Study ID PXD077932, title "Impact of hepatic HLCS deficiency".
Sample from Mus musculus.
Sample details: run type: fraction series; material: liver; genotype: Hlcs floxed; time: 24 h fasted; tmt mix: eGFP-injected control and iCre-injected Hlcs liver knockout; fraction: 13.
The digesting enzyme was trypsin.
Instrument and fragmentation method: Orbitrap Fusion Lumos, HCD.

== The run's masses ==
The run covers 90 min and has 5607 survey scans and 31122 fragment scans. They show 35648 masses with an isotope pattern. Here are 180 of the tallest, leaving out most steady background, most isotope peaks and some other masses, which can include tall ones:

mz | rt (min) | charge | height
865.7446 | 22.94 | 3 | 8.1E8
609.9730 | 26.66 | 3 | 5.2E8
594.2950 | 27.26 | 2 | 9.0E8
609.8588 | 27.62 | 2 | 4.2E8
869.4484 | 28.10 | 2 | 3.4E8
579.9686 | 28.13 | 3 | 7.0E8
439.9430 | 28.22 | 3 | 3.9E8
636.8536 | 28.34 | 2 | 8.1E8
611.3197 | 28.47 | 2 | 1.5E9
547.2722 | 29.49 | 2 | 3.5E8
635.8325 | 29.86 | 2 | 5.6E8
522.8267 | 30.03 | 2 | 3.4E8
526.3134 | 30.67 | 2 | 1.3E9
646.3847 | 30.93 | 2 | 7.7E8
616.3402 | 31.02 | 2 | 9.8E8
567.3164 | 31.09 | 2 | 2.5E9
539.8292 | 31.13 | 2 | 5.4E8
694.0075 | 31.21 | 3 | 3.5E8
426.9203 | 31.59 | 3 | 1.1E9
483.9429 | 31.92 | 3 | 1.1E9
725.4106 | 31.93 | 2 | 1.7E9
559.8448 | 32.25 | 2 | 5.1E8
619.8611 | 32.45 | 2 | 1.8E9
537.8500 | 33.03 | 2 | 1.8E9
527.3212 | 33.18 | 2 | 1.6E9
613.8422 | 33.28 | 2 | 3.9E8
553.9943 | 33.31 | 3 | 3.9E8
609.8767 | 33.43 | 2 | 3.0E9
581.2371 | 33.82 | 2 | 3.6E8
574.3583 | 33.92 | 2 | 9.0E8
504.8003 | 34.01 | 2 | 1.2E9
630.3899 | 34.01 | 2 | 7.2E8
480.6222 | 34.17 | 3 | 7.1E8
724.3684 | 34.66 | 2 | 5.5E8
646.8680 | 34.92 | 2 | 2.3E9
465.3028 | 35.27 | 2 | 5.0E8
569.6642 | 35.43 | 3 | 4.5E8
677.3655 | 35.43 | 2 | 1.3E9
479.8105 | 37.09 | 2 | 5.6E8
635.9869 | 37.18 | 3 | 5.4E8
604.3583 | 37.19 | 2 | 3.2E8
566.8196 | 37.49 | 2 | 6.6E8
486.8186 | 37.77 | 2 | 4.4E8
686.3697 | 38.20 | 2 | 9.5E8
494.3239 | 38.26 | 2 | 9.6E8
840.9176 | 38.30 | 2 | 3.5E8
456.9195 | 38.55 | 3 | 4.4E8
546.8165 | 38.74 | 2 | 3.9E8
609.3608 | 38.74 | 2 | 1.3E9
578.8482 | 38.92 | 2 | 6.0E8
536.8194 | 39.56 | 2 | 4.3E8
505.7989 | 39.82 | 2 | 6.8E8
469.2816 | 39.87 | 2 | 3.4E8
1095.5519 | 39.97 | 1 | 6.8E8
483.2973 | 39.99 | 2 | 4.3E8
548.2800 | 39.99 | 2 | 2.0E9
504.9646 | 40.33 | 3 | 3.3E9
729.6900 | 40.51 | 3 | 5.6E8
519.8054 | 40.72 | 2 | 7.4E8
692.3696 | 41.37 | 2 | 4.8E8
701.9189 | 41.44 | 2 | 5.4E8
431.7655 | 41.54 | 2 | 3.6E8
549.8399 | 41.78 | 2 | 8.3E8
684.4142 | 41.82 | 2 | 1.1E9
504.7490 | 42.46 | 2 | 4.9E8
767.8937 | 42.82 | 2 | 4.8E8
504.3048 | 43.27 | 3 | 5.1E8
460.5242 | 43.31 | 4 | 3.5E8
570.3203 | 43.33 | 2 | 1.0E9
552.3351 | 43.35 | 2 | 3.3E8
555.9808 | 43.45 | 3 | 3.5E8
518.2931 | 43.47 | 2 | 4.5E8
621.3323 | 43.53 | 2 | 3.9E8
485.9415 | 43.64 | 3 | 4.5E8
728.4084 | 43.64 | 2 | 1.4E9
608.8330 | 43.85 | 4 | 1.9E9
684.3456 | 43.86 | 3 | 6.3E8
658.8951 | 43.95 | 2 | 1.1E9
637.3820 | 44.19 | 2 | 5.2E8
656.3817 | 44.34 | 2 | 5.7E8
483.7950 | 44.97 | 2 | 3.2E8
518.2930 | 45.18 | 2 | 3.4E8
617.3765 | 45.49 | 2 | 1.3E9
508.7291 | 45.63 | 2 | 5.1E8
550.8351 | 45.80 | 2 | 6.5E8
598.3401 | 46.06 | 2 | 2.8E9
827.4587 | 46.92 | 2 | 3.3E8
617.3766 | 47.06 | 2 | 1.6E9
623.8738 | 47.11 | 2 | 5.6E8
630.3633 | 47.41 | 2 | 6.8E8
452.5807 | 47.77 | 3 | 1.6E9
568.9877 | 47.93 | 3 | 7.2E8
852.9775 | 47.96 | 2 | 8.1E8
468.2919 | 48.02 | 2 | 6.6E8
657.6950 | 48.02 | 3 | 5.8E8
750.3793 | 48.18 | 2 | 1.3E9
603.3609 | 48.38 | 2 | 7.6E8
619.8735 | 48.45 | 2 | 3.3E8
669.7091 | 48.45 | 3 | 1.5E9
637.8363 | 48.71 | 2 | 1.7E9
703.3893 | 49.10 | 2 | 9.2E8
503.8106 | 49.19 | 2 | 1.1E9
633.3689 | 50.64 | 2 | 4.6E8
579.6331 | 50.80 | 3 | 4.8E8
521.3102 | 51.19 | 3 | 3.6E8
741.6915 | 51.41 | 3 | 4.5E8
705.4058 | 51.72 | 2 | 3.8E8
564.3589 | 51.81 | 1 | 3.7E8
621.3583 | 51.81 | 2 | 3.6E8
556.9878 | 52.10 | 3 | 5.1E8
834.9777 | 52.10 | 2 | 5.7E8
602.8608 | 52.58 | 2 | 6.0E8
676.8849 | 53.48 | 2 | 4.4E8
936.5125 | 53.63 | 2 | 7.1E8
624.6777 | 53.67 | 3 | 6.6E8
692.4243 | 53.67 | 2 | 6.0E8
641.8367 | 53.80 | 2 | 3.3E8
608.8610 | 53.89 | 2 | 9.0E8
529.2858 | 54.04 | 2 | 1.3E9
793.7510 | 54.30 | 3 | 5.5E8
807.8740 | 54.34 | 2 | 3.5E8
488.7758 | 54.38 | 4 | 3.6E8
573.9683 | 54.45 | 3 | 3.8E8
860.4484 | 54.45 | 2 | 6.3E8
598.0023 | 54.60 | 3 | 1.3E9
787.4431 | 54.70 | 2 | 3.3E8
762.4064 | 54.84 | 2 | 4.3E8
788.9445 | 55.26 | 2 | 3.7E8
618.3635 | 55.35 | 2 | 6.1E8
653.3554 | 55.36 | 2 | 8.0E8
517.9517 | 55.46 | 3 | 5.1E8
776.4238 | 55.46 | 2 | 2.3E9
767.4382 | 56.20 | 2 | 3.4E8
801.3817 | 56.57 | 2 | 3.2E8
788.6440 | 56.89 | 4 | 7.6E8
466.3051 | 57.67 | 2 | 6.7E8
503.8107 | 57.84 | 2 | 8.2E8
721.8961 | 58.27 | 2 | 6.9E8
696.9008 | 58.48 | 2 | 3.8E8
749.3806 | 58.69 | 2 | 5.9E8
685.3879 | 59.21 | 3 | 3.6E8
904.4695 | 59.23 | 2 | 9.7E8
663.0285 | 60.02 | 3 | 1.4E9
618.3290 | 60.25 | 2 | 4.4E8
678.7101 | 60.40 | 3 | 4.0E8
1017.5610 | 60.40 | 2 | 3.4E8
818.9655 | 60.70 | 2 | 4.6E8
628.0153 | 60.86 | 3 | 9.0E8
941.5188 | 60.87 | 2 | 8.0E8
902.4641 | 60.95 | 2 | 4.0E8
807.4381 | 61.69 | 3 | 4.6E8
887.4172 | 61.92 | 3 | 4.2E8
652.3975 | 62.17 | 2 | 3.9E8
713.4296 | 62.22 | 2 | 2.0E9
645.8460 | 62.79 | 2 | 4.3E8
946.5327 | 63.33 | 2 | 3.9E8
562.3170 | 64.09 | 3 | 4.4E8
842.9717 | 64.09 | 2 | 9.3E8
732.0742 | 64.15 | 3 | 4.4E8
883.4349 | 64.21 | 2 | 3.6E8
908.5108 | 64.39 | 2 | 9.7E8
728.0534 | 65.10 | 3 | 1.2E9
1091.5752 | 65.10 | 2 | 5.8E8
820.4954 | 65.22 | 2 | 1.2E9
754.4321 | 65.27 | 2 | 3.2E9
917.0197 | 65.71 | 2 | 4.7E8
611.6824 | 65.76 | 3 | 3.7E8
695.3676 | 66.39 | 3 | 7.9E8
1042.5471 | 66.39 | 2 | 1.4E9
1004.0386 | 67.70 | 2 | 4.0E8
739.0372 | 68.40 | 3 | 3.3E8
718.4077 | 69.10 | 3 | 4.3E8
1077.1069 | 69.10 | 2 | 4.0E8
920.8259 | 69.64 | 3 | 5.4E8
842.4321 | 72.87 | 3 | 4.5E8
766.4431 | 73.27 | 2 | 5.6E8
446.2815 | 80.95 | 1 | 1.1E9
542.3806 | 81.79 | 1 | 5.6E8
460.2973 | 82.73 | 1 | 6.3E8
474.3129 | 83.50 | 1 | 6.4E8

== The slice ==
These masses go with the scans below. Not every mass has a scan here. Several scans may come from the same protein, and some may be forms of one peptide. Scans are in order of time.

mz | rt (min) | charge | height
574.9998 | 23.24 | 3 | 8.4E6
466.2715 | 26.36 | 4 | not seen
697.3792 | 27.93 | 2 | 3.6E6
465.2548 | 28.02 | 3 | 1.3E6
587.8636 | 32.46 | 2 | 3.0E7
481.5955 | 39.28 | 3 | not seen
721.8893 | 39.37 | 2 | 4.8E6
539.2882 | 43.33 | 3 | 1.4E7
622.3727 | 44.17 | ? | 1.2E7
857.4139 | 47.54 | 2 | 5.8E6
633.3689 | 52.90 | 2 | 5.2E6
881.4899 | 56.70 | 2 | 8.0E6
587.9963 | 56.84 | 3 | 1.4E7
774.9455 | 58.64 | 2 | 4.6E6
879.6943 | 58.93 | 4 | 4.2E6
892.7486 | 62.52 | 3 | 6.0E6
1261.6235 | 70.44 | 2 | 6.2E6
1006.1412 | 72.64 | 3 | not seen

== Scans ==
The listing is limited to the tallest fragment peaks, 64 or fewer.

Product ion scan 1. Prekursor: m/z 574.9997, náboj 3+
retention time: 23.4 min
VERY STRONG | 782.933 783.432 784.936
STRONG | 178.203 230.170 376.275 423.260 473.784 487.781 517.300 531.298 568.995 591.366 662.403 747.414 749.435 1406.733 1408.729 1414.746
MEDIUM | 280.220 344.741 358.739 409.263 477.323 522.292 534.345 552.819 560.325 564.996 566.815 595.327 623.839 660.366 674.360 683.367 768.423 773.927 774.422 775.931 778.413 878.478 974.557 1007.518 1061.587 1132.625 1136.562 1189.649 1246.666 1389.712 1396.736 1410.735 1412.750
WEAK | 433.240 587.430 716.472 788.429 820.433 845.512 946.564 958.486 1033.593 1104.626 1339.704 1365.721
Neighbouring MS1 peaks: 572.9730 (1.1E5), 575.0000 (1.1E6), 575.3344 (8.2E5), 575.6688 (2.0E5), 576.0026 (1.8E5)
Assignment: [TMT6plex]-K[TMT6plex]EEESAGGTK[TMT6plex] 99%
Peak annotations: y1 (376.275) | y2 (477.323) | y3 (534.345) | y4 (591.366) | y5 (662.403) | y6 (749.435) | y7 (878.478) | y8 (1007.518) | y9 (1136.562) | b1 (587.430) | b2 (716.472) | b2++ (358.739) | b3 (845.512) | b3++ (423.260) | b4 (974.557) | b4++ (487.781) | b5 (1061.587) | b5++ (531.298) | b6 (1132.625) | b6++ (566.815) | b7 (1189.649) | b7++ (595.327) | b8 (1246.666) | b8++ (623.839) | b9++ (674.360) | b5-H2O++ (522.292) | a4 (946.564) | a5 (1033.593) | a6 (1104.626) | precursor-H2O+++ (568.995) | tag ion (230.170)

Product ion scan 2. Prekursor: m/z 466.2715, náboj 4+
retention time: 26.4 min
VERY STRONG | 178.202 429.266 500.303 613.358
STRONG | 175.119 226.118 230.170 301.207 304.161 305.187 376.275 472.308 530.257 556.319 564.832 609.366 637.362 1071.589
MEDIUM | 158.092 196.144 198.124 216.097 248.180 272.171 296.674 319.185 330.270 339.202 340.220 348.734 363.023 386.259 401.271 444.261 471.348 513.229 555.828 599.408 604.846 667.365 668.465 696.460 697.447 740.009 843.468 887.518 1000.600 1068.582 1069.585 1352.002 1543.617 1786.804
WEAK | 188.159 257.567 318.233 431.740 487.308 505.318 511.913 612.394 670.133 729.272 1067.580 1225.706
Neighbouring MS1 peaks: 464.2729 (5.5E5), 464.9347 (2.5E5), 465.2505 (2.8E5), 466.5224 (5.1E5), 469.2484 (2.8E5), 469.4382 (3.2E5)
Assignment: [TMT6plex]-AQAHPQLK[TMT6plex]PEER 99%
Peak annotations: y1 (175.119) | y2 (304.161) | y4 (530.257) | y5 (887.518) | y5++ (444.261) | y6 (1000.600) | y7++ (564.832) | y8 (1225.706) | y8++ (613.358) | b1 (301.207) | b2 (429.266) | b3 (500.303) | b4 (637.362) | b4++ (319.185) | b6++ (431.740) | y1-NH3 (158.092) | y4-NH3 (513.229) | y7-H2O++ (555.828) | y7-NH3++ (556.319) | y8-NH3++ (604.846) | a2 (401.271) | a3 (472.308) | a4 (609.366) | int(PQ-CO) (198.124) | int(PQ) (226.118) | int(PQL) (339.202) | int(LK[TMT6plex]) (471.348) | int(QLK[TMT6plex]) (599.408) | int(PQLK[TMT6plex]) (696.460) | int(LK[TMT6plex]PE) (697.447) | tag ion (230.170)

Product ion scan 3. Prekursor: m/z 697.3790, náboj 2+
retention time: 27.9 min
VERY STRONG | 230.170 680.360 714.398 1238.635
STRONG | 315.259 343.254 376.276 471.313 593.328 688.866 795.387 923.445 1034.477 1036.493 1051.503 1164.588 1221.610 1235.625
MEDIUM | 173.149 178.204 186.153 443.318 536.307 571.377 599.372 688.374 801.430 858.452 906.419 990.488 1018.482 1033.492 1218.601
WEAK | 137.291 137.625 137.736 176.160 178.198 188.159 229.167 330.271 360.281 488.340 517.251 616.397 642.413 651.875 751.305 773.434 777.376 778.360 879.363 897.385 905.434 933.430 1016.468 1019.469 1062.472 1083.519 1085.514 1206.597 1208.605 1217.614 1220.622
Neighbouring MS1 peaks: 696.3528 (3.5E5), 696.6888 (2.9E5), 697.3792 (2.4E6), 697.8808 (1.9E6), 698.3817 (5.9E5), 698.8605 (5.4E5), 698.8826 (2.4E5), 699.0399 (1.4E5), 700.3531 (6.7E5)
Assignment: [TMT6plex]-IQQDSGC[Carbamidomethyl]K[TMT6plex] 99%
Peak annotations: y1 (376.276) | y2 (536.307) | y3 (593.328) | y4 (680.360) | y5 (795.387) | y6 (923.445) | y7 (1051.503) | b1 (343.254) | b2 (471.313) | b3 (599.372) | b4 (714.398) | b5 (801.430) | b6 (858.452) | b7 (1018.482) | y5-H2O (777.376) | y5-NH3 (778.360) | y6-H2O (905.434) | y6-NH3 (906.419) | y7-H2O (1033.492) | y7-NH3 (1034.477) | y7-H2O++ (517.251) | a1 (315.259) | a2 (443.318) | a3 (571.377) | a5 (773.434) | a7 (990.488) | precursor-H2O++ (688.374) | precursor-NH3++ (688.866) | tag ion (230.170)

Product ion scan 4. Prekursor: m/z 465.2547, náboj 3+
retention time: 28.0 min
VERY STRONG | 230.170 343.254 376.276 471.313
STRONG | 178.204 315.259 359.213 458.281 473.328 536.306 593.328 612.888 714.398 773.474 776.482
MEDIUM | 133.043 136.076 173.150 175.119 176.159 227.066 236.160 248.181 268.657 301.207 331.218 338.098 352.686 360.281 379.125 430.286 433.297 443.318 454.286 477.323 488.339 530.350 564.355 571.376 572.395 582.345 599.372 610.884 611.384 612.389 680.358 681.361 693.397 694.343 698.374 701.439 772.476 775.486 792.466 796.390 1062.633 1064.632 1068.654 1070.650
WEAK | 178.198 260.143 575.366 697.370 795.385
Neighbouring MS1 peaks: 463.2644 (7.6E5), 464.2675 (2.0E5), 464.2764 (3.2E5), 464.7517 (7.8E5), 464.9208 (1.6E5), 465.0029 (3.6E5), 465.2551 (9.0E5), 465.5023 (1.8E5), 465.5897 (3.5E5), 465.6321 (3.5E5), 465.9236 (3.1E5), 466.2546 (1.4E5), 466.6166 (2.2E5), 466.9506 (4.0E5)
Same neutral mass as scan 3, at another charge and at about the same time. Shared peaks include scan 3's b2, b3, b4, y1, y2, y3, y4 and y5.
Assignment: [TMT6plex]-IQQDSGC[Carbamidomethyl]K[TMT6plex] 99%
Peak annotations: y1 (376.276) | y2 (536.306) | y2++ (268.657) | y3 (593.328) | y4 (680.358) | y5 (795.385) | b1 (343.254) | b2 (471.313) | b3 (599.372) | b4 (714.398) | y2-NH3++ (260.143) | b2-NH3 (454.286) | b3-NH3 (582.345) | b4-NH3 (697.370) | a1 (315.259) | a2 (443.318) | a3 (571.376) | C(cam) immonium (133.043) | tag ion (230.170)

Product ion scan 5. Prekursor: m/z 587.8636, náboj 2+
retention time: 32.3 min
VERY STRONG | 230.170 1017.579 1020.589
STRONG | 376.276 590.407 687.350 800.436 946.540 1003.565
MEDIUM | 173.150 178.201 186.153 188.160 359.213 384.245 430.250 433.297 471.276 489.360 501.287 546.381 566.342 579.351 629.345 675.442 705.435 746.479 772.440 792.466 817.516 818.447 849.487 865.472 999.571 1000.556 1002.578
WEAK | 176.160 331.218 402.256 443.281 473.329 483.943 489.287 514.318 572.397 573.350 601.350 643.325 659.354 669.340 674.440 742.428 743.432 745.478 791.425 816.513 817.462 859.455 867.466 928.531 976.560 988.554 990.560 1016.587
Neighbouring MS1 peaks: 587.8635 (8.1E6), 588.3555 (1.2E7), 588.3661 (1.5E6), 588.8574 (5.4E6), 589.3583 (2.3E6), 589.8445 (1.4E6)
Assignment: [TMT6plex]-EAAQLGK[TMT6plex] 99%
Peak annotations: y1 (376.276) | y2 (433.297) | y3 (546.381) | y4 (674.440) | y5 (745.478) | y6 (816.513) | b1 (359.213) | b2 (430.250) | b3 (501.287) | b4 (629.345) | b5 (742.428) | a1 (331.218) | a2 (402.256) | a4 (601.350) | precursor-NH3++ (579.351) | tag ion (230.170)

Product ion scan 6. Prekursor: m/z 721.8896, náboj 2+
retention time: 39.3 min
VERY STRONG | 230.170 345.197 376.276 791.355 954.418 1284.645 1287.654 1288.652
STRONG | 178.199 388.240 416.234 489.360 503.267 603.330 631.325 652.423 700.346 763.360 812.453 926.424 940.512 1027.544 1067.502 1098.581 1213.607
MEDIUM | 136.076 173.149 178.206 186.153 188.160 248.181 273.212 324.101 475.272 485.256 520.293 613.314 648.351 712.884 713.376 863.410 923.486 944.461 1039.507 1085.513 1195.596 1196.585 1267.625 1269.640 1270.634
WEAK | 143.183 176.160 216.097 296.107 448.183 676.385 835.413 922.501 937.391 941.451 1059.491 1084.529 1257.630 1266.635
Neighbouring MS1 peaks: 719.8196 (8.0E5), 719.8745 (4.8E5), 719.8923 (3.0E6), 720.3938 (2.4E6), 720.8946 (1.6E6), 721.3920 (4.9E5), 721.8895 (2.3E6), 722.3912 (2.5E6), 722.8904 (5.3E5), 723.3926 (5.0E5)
Assignment: [TMT6plex]-DASQC[Carbamidomethyl]YIK[TMT6plex] 99%
Peak annotations: y1 (376.276) | y2 (489.360) | y3 (652.423) | y4 (812.453) | y5 (940.512) | y6 (1027.544) | y7 (1098.581) | b1 (345.197) | b2 (416.234) | b3 (503.267) | b4 (631.325) | b5 (791.355) | b6 (954.418) | b7 (1067.502) | y5-NH3 (923.486) | b3-H2O (485.256) | b4-H2O (613.314) | b6-NH3 (937.391) | a2 (388.240) | a3 (475.272) | a4 (603.330) | a5 (763.360) | a6 (926.424) | a7 (1039.507) | precursor-H2O++ (712.884) | precursor-NH3++ (713.376) | int(SQ) (216.097) | int(C[Carbamidomethyl]Y-CO) (296.107) | int(C[Carbamidomethyl]Y) (324.101) | Y immonium (136.076) | tag ion (230.170)

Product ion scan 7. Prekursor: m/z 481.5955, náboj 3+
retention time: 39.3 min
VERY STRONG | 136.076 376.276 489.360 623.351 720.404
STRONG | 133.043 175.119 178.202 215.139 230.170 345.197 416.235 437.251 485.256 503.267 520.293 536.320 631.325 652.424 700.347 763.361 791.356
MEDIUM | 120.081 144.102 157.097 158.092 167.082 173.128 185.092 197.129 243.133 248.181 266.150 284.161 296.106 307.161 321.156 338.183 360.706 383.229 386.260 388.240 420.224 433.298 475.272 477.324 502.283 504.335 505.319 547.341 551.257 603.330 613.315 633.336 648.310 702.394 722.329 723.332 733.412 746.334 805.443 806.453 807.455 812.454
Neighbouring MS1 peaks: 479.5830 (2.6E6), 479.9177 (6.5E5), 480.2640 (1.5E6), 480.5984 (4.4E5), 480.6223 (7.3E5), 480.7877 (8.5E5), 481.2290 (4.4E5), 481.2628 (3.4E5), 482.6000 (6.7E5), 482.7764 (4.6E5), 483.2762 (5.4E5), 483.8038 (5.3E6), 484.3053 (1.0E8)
Same neutral mass as scan 6, in a different charge state and at about the same time. Shared peaks include that scan's b2, b3, b4, b5, y1, y2, y3 and y4.
Assignment: [TMT6plex]-DASQC[Carbamidomethyl]YIK[TMT6plex] 99%
Peak annotations: y1 (376.276) | y2 (489.360) | y3 (652.424) | y4 (812.454) | b1 (345.197) | b2 (416.235) | b3 (503.267) | b4 (631.325) | b5 (791.356) | b3-H2O (485.256) | b4-H2O (613.315) | a2 (388.240) | a3 (475.272) | a4 (603.330) | a5 (763.361) | C(cam) immonium (133.043) | Y immonium (136.076) | tag ion (230.170)

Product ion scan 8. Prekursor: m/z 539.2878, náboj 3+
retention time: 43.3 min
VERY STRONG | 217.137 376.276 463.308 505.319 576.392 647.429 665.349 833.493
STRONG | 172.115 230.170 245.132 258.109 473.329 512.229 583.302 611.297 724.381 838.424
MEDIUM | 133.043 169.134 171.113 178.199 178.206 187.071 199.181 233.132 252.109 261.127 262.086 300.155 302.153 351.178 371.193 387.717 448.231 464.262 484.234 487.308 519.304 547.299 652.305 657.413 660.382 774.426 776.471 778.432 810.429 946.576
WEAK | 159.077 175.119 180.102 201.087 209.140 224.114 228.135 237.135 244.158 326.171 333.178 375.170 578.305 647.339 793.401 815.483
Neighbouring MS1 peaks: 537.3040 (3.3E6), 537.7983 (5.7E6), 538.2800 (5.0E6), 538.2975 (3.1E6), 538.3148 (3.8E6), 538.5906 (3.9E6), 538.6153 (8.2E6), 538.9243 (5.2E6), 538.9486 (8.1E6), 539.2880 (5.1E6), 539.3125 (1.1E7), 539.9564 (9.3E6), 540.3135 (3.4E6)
Assignment: M[Oxidation]LNHVLNIC[Carbamidomethyl]EK[TMT6plex] 98%
Peak annotations: y1 (376.276) | y2 (505.319) | y3 (665.349) | y3++ (333.178) | y4 (778.432) | b2 (261.127) | b3 (375.170) | b4 (512.229) | b5 (611.297) | b6 (724.381) | b7 (838.424) | y2-H2O (487.308) | y2-H2O++ (244.158) | y3-H2O (647.339) | b4-CH4SO (448.231) | b5-CH4SO (547.299) | b6-CH4SO (660.382) | b7-CH4SO (774.426) | a2 (233.132) | a4 (484.234) | a5 (583.302) | a7 (810.429) | int(NHV) (351.178) | int(LNHV) (464.262) | C(cam) immonium (133.043) | tag ion (230.170)

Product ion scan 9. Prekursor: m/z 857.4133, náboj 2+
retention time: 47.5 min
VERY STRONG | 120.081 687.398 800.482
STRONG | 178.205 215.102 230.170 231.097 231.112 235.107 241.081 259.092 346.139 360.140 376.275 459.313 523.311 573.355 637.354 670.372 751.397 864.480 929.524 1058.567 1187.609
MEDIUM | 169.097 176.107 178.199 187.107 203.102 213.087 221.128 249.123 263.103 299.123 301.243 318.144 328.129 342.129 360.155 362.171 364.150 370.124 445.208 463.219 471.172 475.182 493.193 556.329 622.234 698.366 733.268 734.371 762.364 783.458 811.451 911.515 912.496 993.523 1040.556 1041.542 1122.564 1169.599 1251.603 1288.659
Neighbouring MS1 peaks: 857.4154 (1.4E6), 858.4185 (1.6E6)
Assignment: VDFTEEEINNM[Oxidation]K[TMT6plex] 99%
Peak annotations: y1 (376.275) | y2 (523.311) | y3 (637.354) | y4 (751.397) | y5 (864.480) | y6 (993.523) | y7 (1122.564) | y8 (1251.603) | b2 (215.102) | b3 (362.171) | b4 (463.219) | y2-CH4SO (459.313) | y3-CH4SO (573.355) | y4-CH4SO (687.398) | y4-NH3 (734.371) | y5-CH4SO (800.482) | y6-CH4SO (929.524) | y7-CH4SO (1058.567) | y8-CH4SO (1187.609) | y9-CH4SO (1288.659) | b4-H2O (445.208) | a2 (187.107) | int(TEE-H2O) (342.129) | int(DFT-H2O) (346.139) | int(TEE) (360.140) | int(DFT) (364.150) | int(DFTE) (493.193) | F immonium (120.081) | tag ion (230.170)

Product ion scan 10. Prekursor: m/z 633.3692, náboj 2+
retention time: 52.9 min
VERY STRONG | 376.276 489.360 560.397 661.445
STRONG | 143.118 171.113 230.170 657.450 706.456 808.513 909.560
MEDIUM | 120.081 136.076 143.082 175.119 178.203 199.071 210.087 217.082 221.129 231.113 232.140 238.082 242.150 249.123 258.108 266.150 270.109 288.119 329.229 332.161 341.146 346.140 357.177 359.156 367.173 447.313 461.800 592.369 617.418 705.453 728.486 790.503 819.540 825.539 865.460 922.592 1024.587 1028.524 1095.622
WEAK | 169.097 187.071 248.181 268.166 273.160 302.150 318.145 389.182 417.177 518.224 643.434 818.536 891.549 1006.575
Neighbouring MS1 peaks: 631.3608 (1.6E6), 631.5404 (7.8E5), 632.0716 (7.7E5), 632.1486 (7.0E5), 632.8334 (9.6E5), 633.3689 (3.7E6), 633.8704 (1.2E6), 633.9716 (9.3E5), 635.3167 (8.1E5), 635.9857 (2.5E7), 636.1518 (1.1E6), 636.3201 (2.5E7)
Assignment: VAADTFTALK[TMT6plex] 99%
Peak annotations: y1 (376.276) | y2 (489.360) | y3 (560.397) | y4 (661.445) | y5 (808.513) | y6 (909.560) | y7 (1024.587) | y8 (1095.622) | b2 (171.113) | b3 (242.150) | b4 (357.177) | y4-H2O (643.434) | y5-H2O (790.503) | y6-H2O (891.549) | y7-H2O (1006.575) | a2 (143.118) | int(AA) (143.082) | int(AD) (187.071) | int(DT-H2O) (199.071) | int(DT) (217.082) | int(TF-CO) (221.129) | int(TF-H2O) (231.113) | int(TF) (249.123) | int(AAD) (258.108) | int(ADT-H2O) (270.109) | int(ADT) (288.119) | int(AADT) (359.156) | F immonium (120.081) | tag ion (230.170)

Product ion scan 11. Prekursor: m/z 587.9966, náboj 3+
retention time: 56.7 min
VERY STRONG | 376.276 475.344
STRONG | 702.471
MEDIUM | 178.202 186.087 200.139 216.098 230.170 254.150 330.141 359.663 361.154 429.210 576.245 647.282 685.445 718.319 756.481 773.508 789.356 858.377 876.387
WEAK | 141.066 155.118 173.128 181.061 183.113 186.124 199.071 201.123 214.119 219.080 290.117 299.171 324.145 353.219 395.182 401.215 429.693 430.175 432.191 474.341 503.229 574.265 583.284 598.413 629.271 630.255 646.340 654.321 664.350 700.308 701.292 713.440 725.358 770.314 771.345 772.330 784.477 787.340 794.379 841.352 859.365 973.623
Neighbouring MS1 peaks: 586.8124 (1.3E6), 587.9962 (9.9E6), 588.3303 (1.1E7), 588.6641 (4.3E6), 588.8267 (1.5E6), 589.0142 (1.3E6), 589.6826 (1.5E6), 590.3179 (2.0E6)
Assignment: SQNVM[Oxidation]AAASIANIVK[TMT6plex] 99%
Peak annotations: y1 (376.276) | y2 (475.344) | y4 (702.471) | y5 (773.508) | y7 (973.623) | b2 (216.098) | b3 (330.141) | b4 (429.210) | b5 (576.245) | b6 (647.282) | b7 (718.319) | b8 (789.356) | b9 (876.387) | y4-NH3 (685.445) | y5-NH3 (756.481) | b2-NH3 (199.071) | b6-CH4SO (583.284) | b6-H2O (629.271) | b6-NH3 (630.255) | b7-CH4SO (654.321) | b7-H2O (700.308) | b7-NH3 (701.292) | b8-CH4SO (725.358) | b8-H2O (771.345) | b8-NH3 (772.330) | b9-H2O (858.377) | b9-NH3 (859.365) | a4 (401.215) | int(SI-CO) (173.128) | int(SI-H2O) (183.113) | int(AN) (186.087) | int(NV-CO) (186.124) | int(SI) (201.123) | int(NV) (214.119) | int(M[Oxidation]A) (219.080) | int(M[Oxidation]AA) (290.117) | int(IAN) (299.171) | int(NVM[Oxidation]) (361.154) | int(NVM[Oxidation]A) (432.191) | tag ion (230.170)

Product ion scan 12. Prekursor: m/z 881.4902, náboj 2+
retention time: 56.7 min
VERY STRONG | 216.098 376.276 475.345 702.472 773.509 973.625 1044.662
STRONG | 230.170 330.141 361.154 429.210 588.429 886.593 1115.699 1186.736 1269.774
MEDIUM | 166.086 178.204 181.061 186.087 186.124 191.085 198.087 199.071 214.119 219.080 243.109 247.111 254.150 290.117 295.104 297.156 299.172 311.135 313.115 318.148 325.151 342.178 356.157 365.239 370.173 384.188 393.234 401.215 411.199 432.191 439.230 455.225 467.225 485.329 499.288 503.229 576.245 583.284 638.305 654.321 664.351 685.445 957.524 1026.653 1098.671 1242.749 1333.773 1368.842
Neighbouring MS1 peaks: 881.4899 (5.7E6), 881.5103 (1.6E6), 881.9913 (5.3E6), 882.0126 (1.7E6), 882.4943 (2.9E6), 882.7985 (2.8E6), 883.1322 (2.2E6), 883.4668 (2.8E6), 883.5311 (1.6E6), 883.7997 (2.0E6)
The same neutral mass as scan 11, at another charge and at about the same time. Recurring here: scan 11's b3, b4, b5, y1, y2, y4, y5 and y7.
Assignment: SQNVM[Oxidation]AAASIANIVK[TMT6plex] 99%
Peak annotations: y1 (376.276) | y2 (475.345) | y3 (588.429) | y4 (702.472) | y5 (773.509) | y6 (886.593) | y7 (973.625) | y8 (1044.662) | y9 (1115.699) | y10 (1186.736) | y11 (1333.773) | b2 (216.098) | b3 (330.141) | b4 (429.210) | b5 (576.245) | y4-NH3 (685.445) | y8-H2O (1026.653) | y9-NH3 (1098.671) | y11-CH4SO (1269.774) | y12-CH4SO (1368.842) | b2-H2O (198.087) | b2-NH3 (199.071) | b3-NH3 (313.115) | b4-H2O (411.199) | b6-CH4SO (583.284) | b7-CH4SO (654.321) | a4 (401.215) | int(AN) (186.087) | int(NV-CO) (186.124) | int(M[Oxidation]A-CO) (191.085) | int(NV) (214.119) | int(M[Oxidation]A) (219.080) | int(QN) (243.109) | int(VM[Oxidation]) (247.111) | int(M[Oxidation]AA) (290.117) | int(IAN) (299.172) | int(VM[Oxidation]A) (318.148) | int(QNV) (342.178) | int(NVM[Oxidation]) (361.154) | int(NVM[Oxidation]A) (432.191) | tag ion (230.170)

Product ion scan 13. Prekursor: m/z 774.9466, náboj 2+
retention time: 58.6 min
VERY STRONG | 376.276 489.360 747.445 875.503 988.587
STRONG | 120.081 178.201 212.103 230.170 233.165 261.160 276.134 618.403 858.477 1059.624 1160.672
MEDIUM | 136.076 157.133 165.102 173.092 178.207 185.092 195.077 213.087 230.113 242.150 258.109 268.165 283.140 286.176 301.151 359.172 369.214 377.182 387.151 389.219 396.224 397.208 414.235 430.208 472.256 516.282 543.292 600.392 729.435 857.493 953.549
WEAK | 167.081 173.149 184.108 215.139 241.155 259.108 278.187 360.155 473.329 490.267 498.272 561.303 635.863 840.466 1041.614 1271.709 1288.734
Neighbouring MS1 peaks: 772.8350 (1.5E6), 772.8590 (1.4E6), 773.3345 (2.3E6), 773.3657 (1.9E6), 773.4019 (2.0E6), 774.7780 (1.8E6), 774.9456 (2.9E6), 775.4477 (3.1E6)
Assignment: LFQTALQEEIK[TMT6plex] 99%
Peak annotations: y1 (376.276) | y2 (489.360) | y3 (618.403) | y4 (747.445) | y5 (875.503) | y6 (988.587) | y7 (1059.624) | y8 (1160.672) | y9 (1288.734) | b2 (261.160) | b3 (389.219) | b4 (490.267) | b5 (561.303) | y3-H2O (600.392) | y4-H2O (729.435) | y5-H2O (857.493) | y5-NH3 (858.477) | y7-H2O (1041.614) | y9-NH3 (1271.709) | y9-H2O++ (635.863) | b4-H2O (472.256) | b5-H2O (543.292) | a2 (233.165) | int(TA) (173.092) | int(QT-H2O) (212.103) | int(QT) (230.113) | int(LQ) (242.150) | int(QE) (258.109) | int(TAL-H2O) (268.165) | int(FQ) (276.134) | int(QTA-H2O) (283.140) | int(TAL) (286.176) | int(QTA) (301.151) | int(FQT-H2O) (359.172) | int(FQT) (377.182) | int(QEE) (387.151) | int(QTAL) (414.235) | F immonium (120.081) | tag ion (230.170)

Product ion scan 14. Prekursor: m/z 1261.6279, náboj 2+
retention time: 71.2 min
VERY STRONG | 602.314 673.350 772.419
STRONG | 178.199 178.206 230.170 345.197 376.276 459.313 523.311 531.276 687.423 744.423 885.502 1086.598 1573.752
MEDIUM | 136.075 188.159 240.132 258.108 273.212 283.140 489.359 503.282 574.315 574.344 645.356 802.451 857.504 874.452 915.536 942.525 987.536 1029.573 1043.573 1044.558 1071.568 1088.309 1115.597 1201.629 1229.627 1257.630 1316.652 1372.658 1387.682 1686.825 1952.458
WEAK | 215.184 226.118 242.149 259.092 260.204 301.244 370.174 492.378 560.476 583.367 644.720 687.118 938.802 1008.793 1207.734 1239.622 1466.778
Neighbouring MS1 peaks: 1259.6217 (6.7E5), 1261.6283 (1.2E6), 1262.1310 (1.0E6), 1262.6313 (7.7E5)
Assignment: [TMT6plex]-DWAAVLGEADDGNLDLDM[Oxidation]K[TMT6plex] 99%
Peak annotations: y1 (376.276) | y2 (523.311) | b1 (345.197) | b2 (531.276) | b3 (602.314) | b4 (673.350) | b5 (772.419) | b6 (885.502) | b7 (942.525) | b8 (1071.568) | b10 (1257.630) | b11 (1372.658) | y2-CH4SO (459.313) | y3-CH4SO (574.344) | y4-CH4SO (687.423) | y5-CH4SO (802.451) | y6-CH4SO (915.536) | y7-CH4SO (1029.573) | y8-CH4SO (1086.598) | y9-CH4SO (1201.629) | y10-CH4SO (1316.652) | y11-CH4SO (1387.682) | y13-CH4SO (1573.752) | b10-H2O (1239.622) | a2 (503.282) | a3 (574.315) | a4 (645.356) | a5 (744.423) | a6 (857.504) | a8 (1043.573) | precursor-CH4SO++ (1229.627) | int(AAV) (242.149) | int(GEA) (258.108) | tag ion (230.170)

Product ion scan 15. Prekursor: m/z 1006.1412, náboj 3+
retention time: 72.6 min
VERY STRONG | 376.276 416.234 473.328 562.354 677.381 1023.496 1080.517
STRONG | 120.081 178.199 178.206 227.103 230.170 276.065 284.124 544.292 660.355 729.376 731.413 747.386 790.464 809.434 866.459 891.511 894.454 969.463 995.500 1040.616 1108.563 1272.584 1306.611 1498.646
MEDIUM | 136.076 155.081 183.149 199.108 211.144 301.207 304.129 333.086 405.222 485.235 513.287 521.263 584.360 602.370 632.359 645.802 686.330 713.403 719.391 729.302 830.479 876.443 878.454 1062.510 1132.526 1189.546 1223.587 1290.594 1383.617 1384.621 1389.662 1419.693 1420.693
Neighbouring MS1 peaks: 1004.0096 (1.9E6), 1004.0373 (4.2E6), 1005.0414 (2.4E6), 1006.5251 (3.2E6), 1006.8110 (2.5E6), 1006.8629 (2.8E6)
Assignment: [TMT6plex]-ADPFSFEGPEIVDC[Carbamidomethyl]DGC[Carbamidomethyl]TIDWK[TMT6plex] 99%
Peak annotations: y1 (376.276) | y2 (562.354) | y3 (677.381) | y4 (790.464) | y5 (891.511) | y7 (1108.563) | y8 (1223.587) | y9 (1383.617) | y10 (1498.646) | b1 (301.207) | b2 (416.234) | b3 (513.287) | b4 (660.355) | b5 (747.386) | b6 (894.454) | b7 (1023.496) | b8 (1080.517) | b10 (1306.611) | b11 (1419.693) | b5-H2O (729.376) | b6-H2O (876.443) | b8-H2O (1062.510) | a4 (632.359) | a5 (719.391) | a6 (866.459) | a7 (995.500) | int(GP) (155.081) | int(PE-CO) (199.108) | int(PE) (227.103) | int(DC[Carbamidomethyl]) (276.065) | int(EGP) (284.124) | int(C[Carbamidomethyl]DG) (333.086) | F immonium (120.081) | tag ion (230.170) | y9 M+1 (1384.621) | b11 M+1 (1420.693)

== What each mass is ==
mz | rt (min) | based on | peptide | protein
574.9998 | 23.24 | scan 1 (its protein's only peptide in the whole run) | [TMT6plex]-K[TMT6plex]EEESAGGTK[TMT6plex] | Ube2m (rests on one peptide)
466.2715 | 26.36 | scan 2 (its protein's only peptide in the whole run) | [TMT6plex]-AQAHPQLK[TMT6plex]PEER | Tcaf2 (rests on one peptide)
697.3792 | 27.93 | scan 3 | [TMT6plex]-IQQDSGC[Carbamidomethyl]K[TMT6plex] | Khsrp
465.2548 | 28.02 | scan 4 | [TMT6plex]-IQQDSGC[Carbamidomethyl]K[TMT6plex] | Khsrp
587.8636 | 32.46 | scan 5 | [TMT6plex]-EAAQLGK[TMT6plex] | Txnrd2
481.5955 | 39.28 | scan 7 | [TMT6plex]-DASQC[Carbamidomethyl]YIK[TMT6plex] | Txnrd2
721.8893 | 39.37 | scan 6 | [TMT6plex]-DASQC[Carbamidomethyl]YIK[TMT6plex] | Txnrd2
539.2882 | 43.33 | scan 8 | M[Oxidation]LNHVLNIC[Carbamidomethyl]EK[TMT6plex] | Naa50
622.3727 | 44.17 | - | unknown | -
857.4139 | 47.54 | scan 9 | VDFTEEEINNM[Oxidation]K[TMT6plex] | Iqgap1
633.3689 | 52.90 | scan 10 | VAADTFTALK[TMT6plex] | Iqgap1
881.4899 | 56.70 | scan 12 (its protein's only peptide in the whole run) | SQNVM[Oxidation]AAASIANIVK[TMT6plex] | Tcp1 (rests on one peptide)
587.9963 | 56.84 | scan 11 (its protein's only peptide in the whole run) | SQNVM[Oxidation]AAASIANIVK[TMT6plex] | Tcp1 (rests on one peptide)
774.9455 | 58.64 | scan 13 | LFQTALQEEIK[TMT6plex] | Iqgap1
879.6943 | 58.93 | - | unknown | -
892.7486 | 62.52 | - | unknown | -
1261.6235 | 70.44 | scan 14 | [TMT6plex]-DWAAVLGEADDGNLDLDM[Oxidation]K[TMT6plex] | Mia2
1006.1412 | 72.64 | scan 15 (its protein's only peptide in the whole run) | [TMT6plex]-ADPFSFEGPEIVDC[Carbamidomethyl]DGC[Carbamidomethyl]TIDWK[TMT6plex] | Nap1l4 (rests on one peptide)

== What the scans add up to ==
- Scans 5, 6 and 7: 2 peptides of Thioredoxin reductase 2, mitochondrial (Txnrd2, Q9JLT4). These scans cover residues 57-63 and 442-449 of its 524 residues.
- Scans 9, 10 and 13: 3 peptides of Ras GTPase-activating-like protein IQGAP1 (Iqgap1, Q9JKF1). These scans cover residues 175-186, 232-241 and 1025-1035 of its 1657 residues.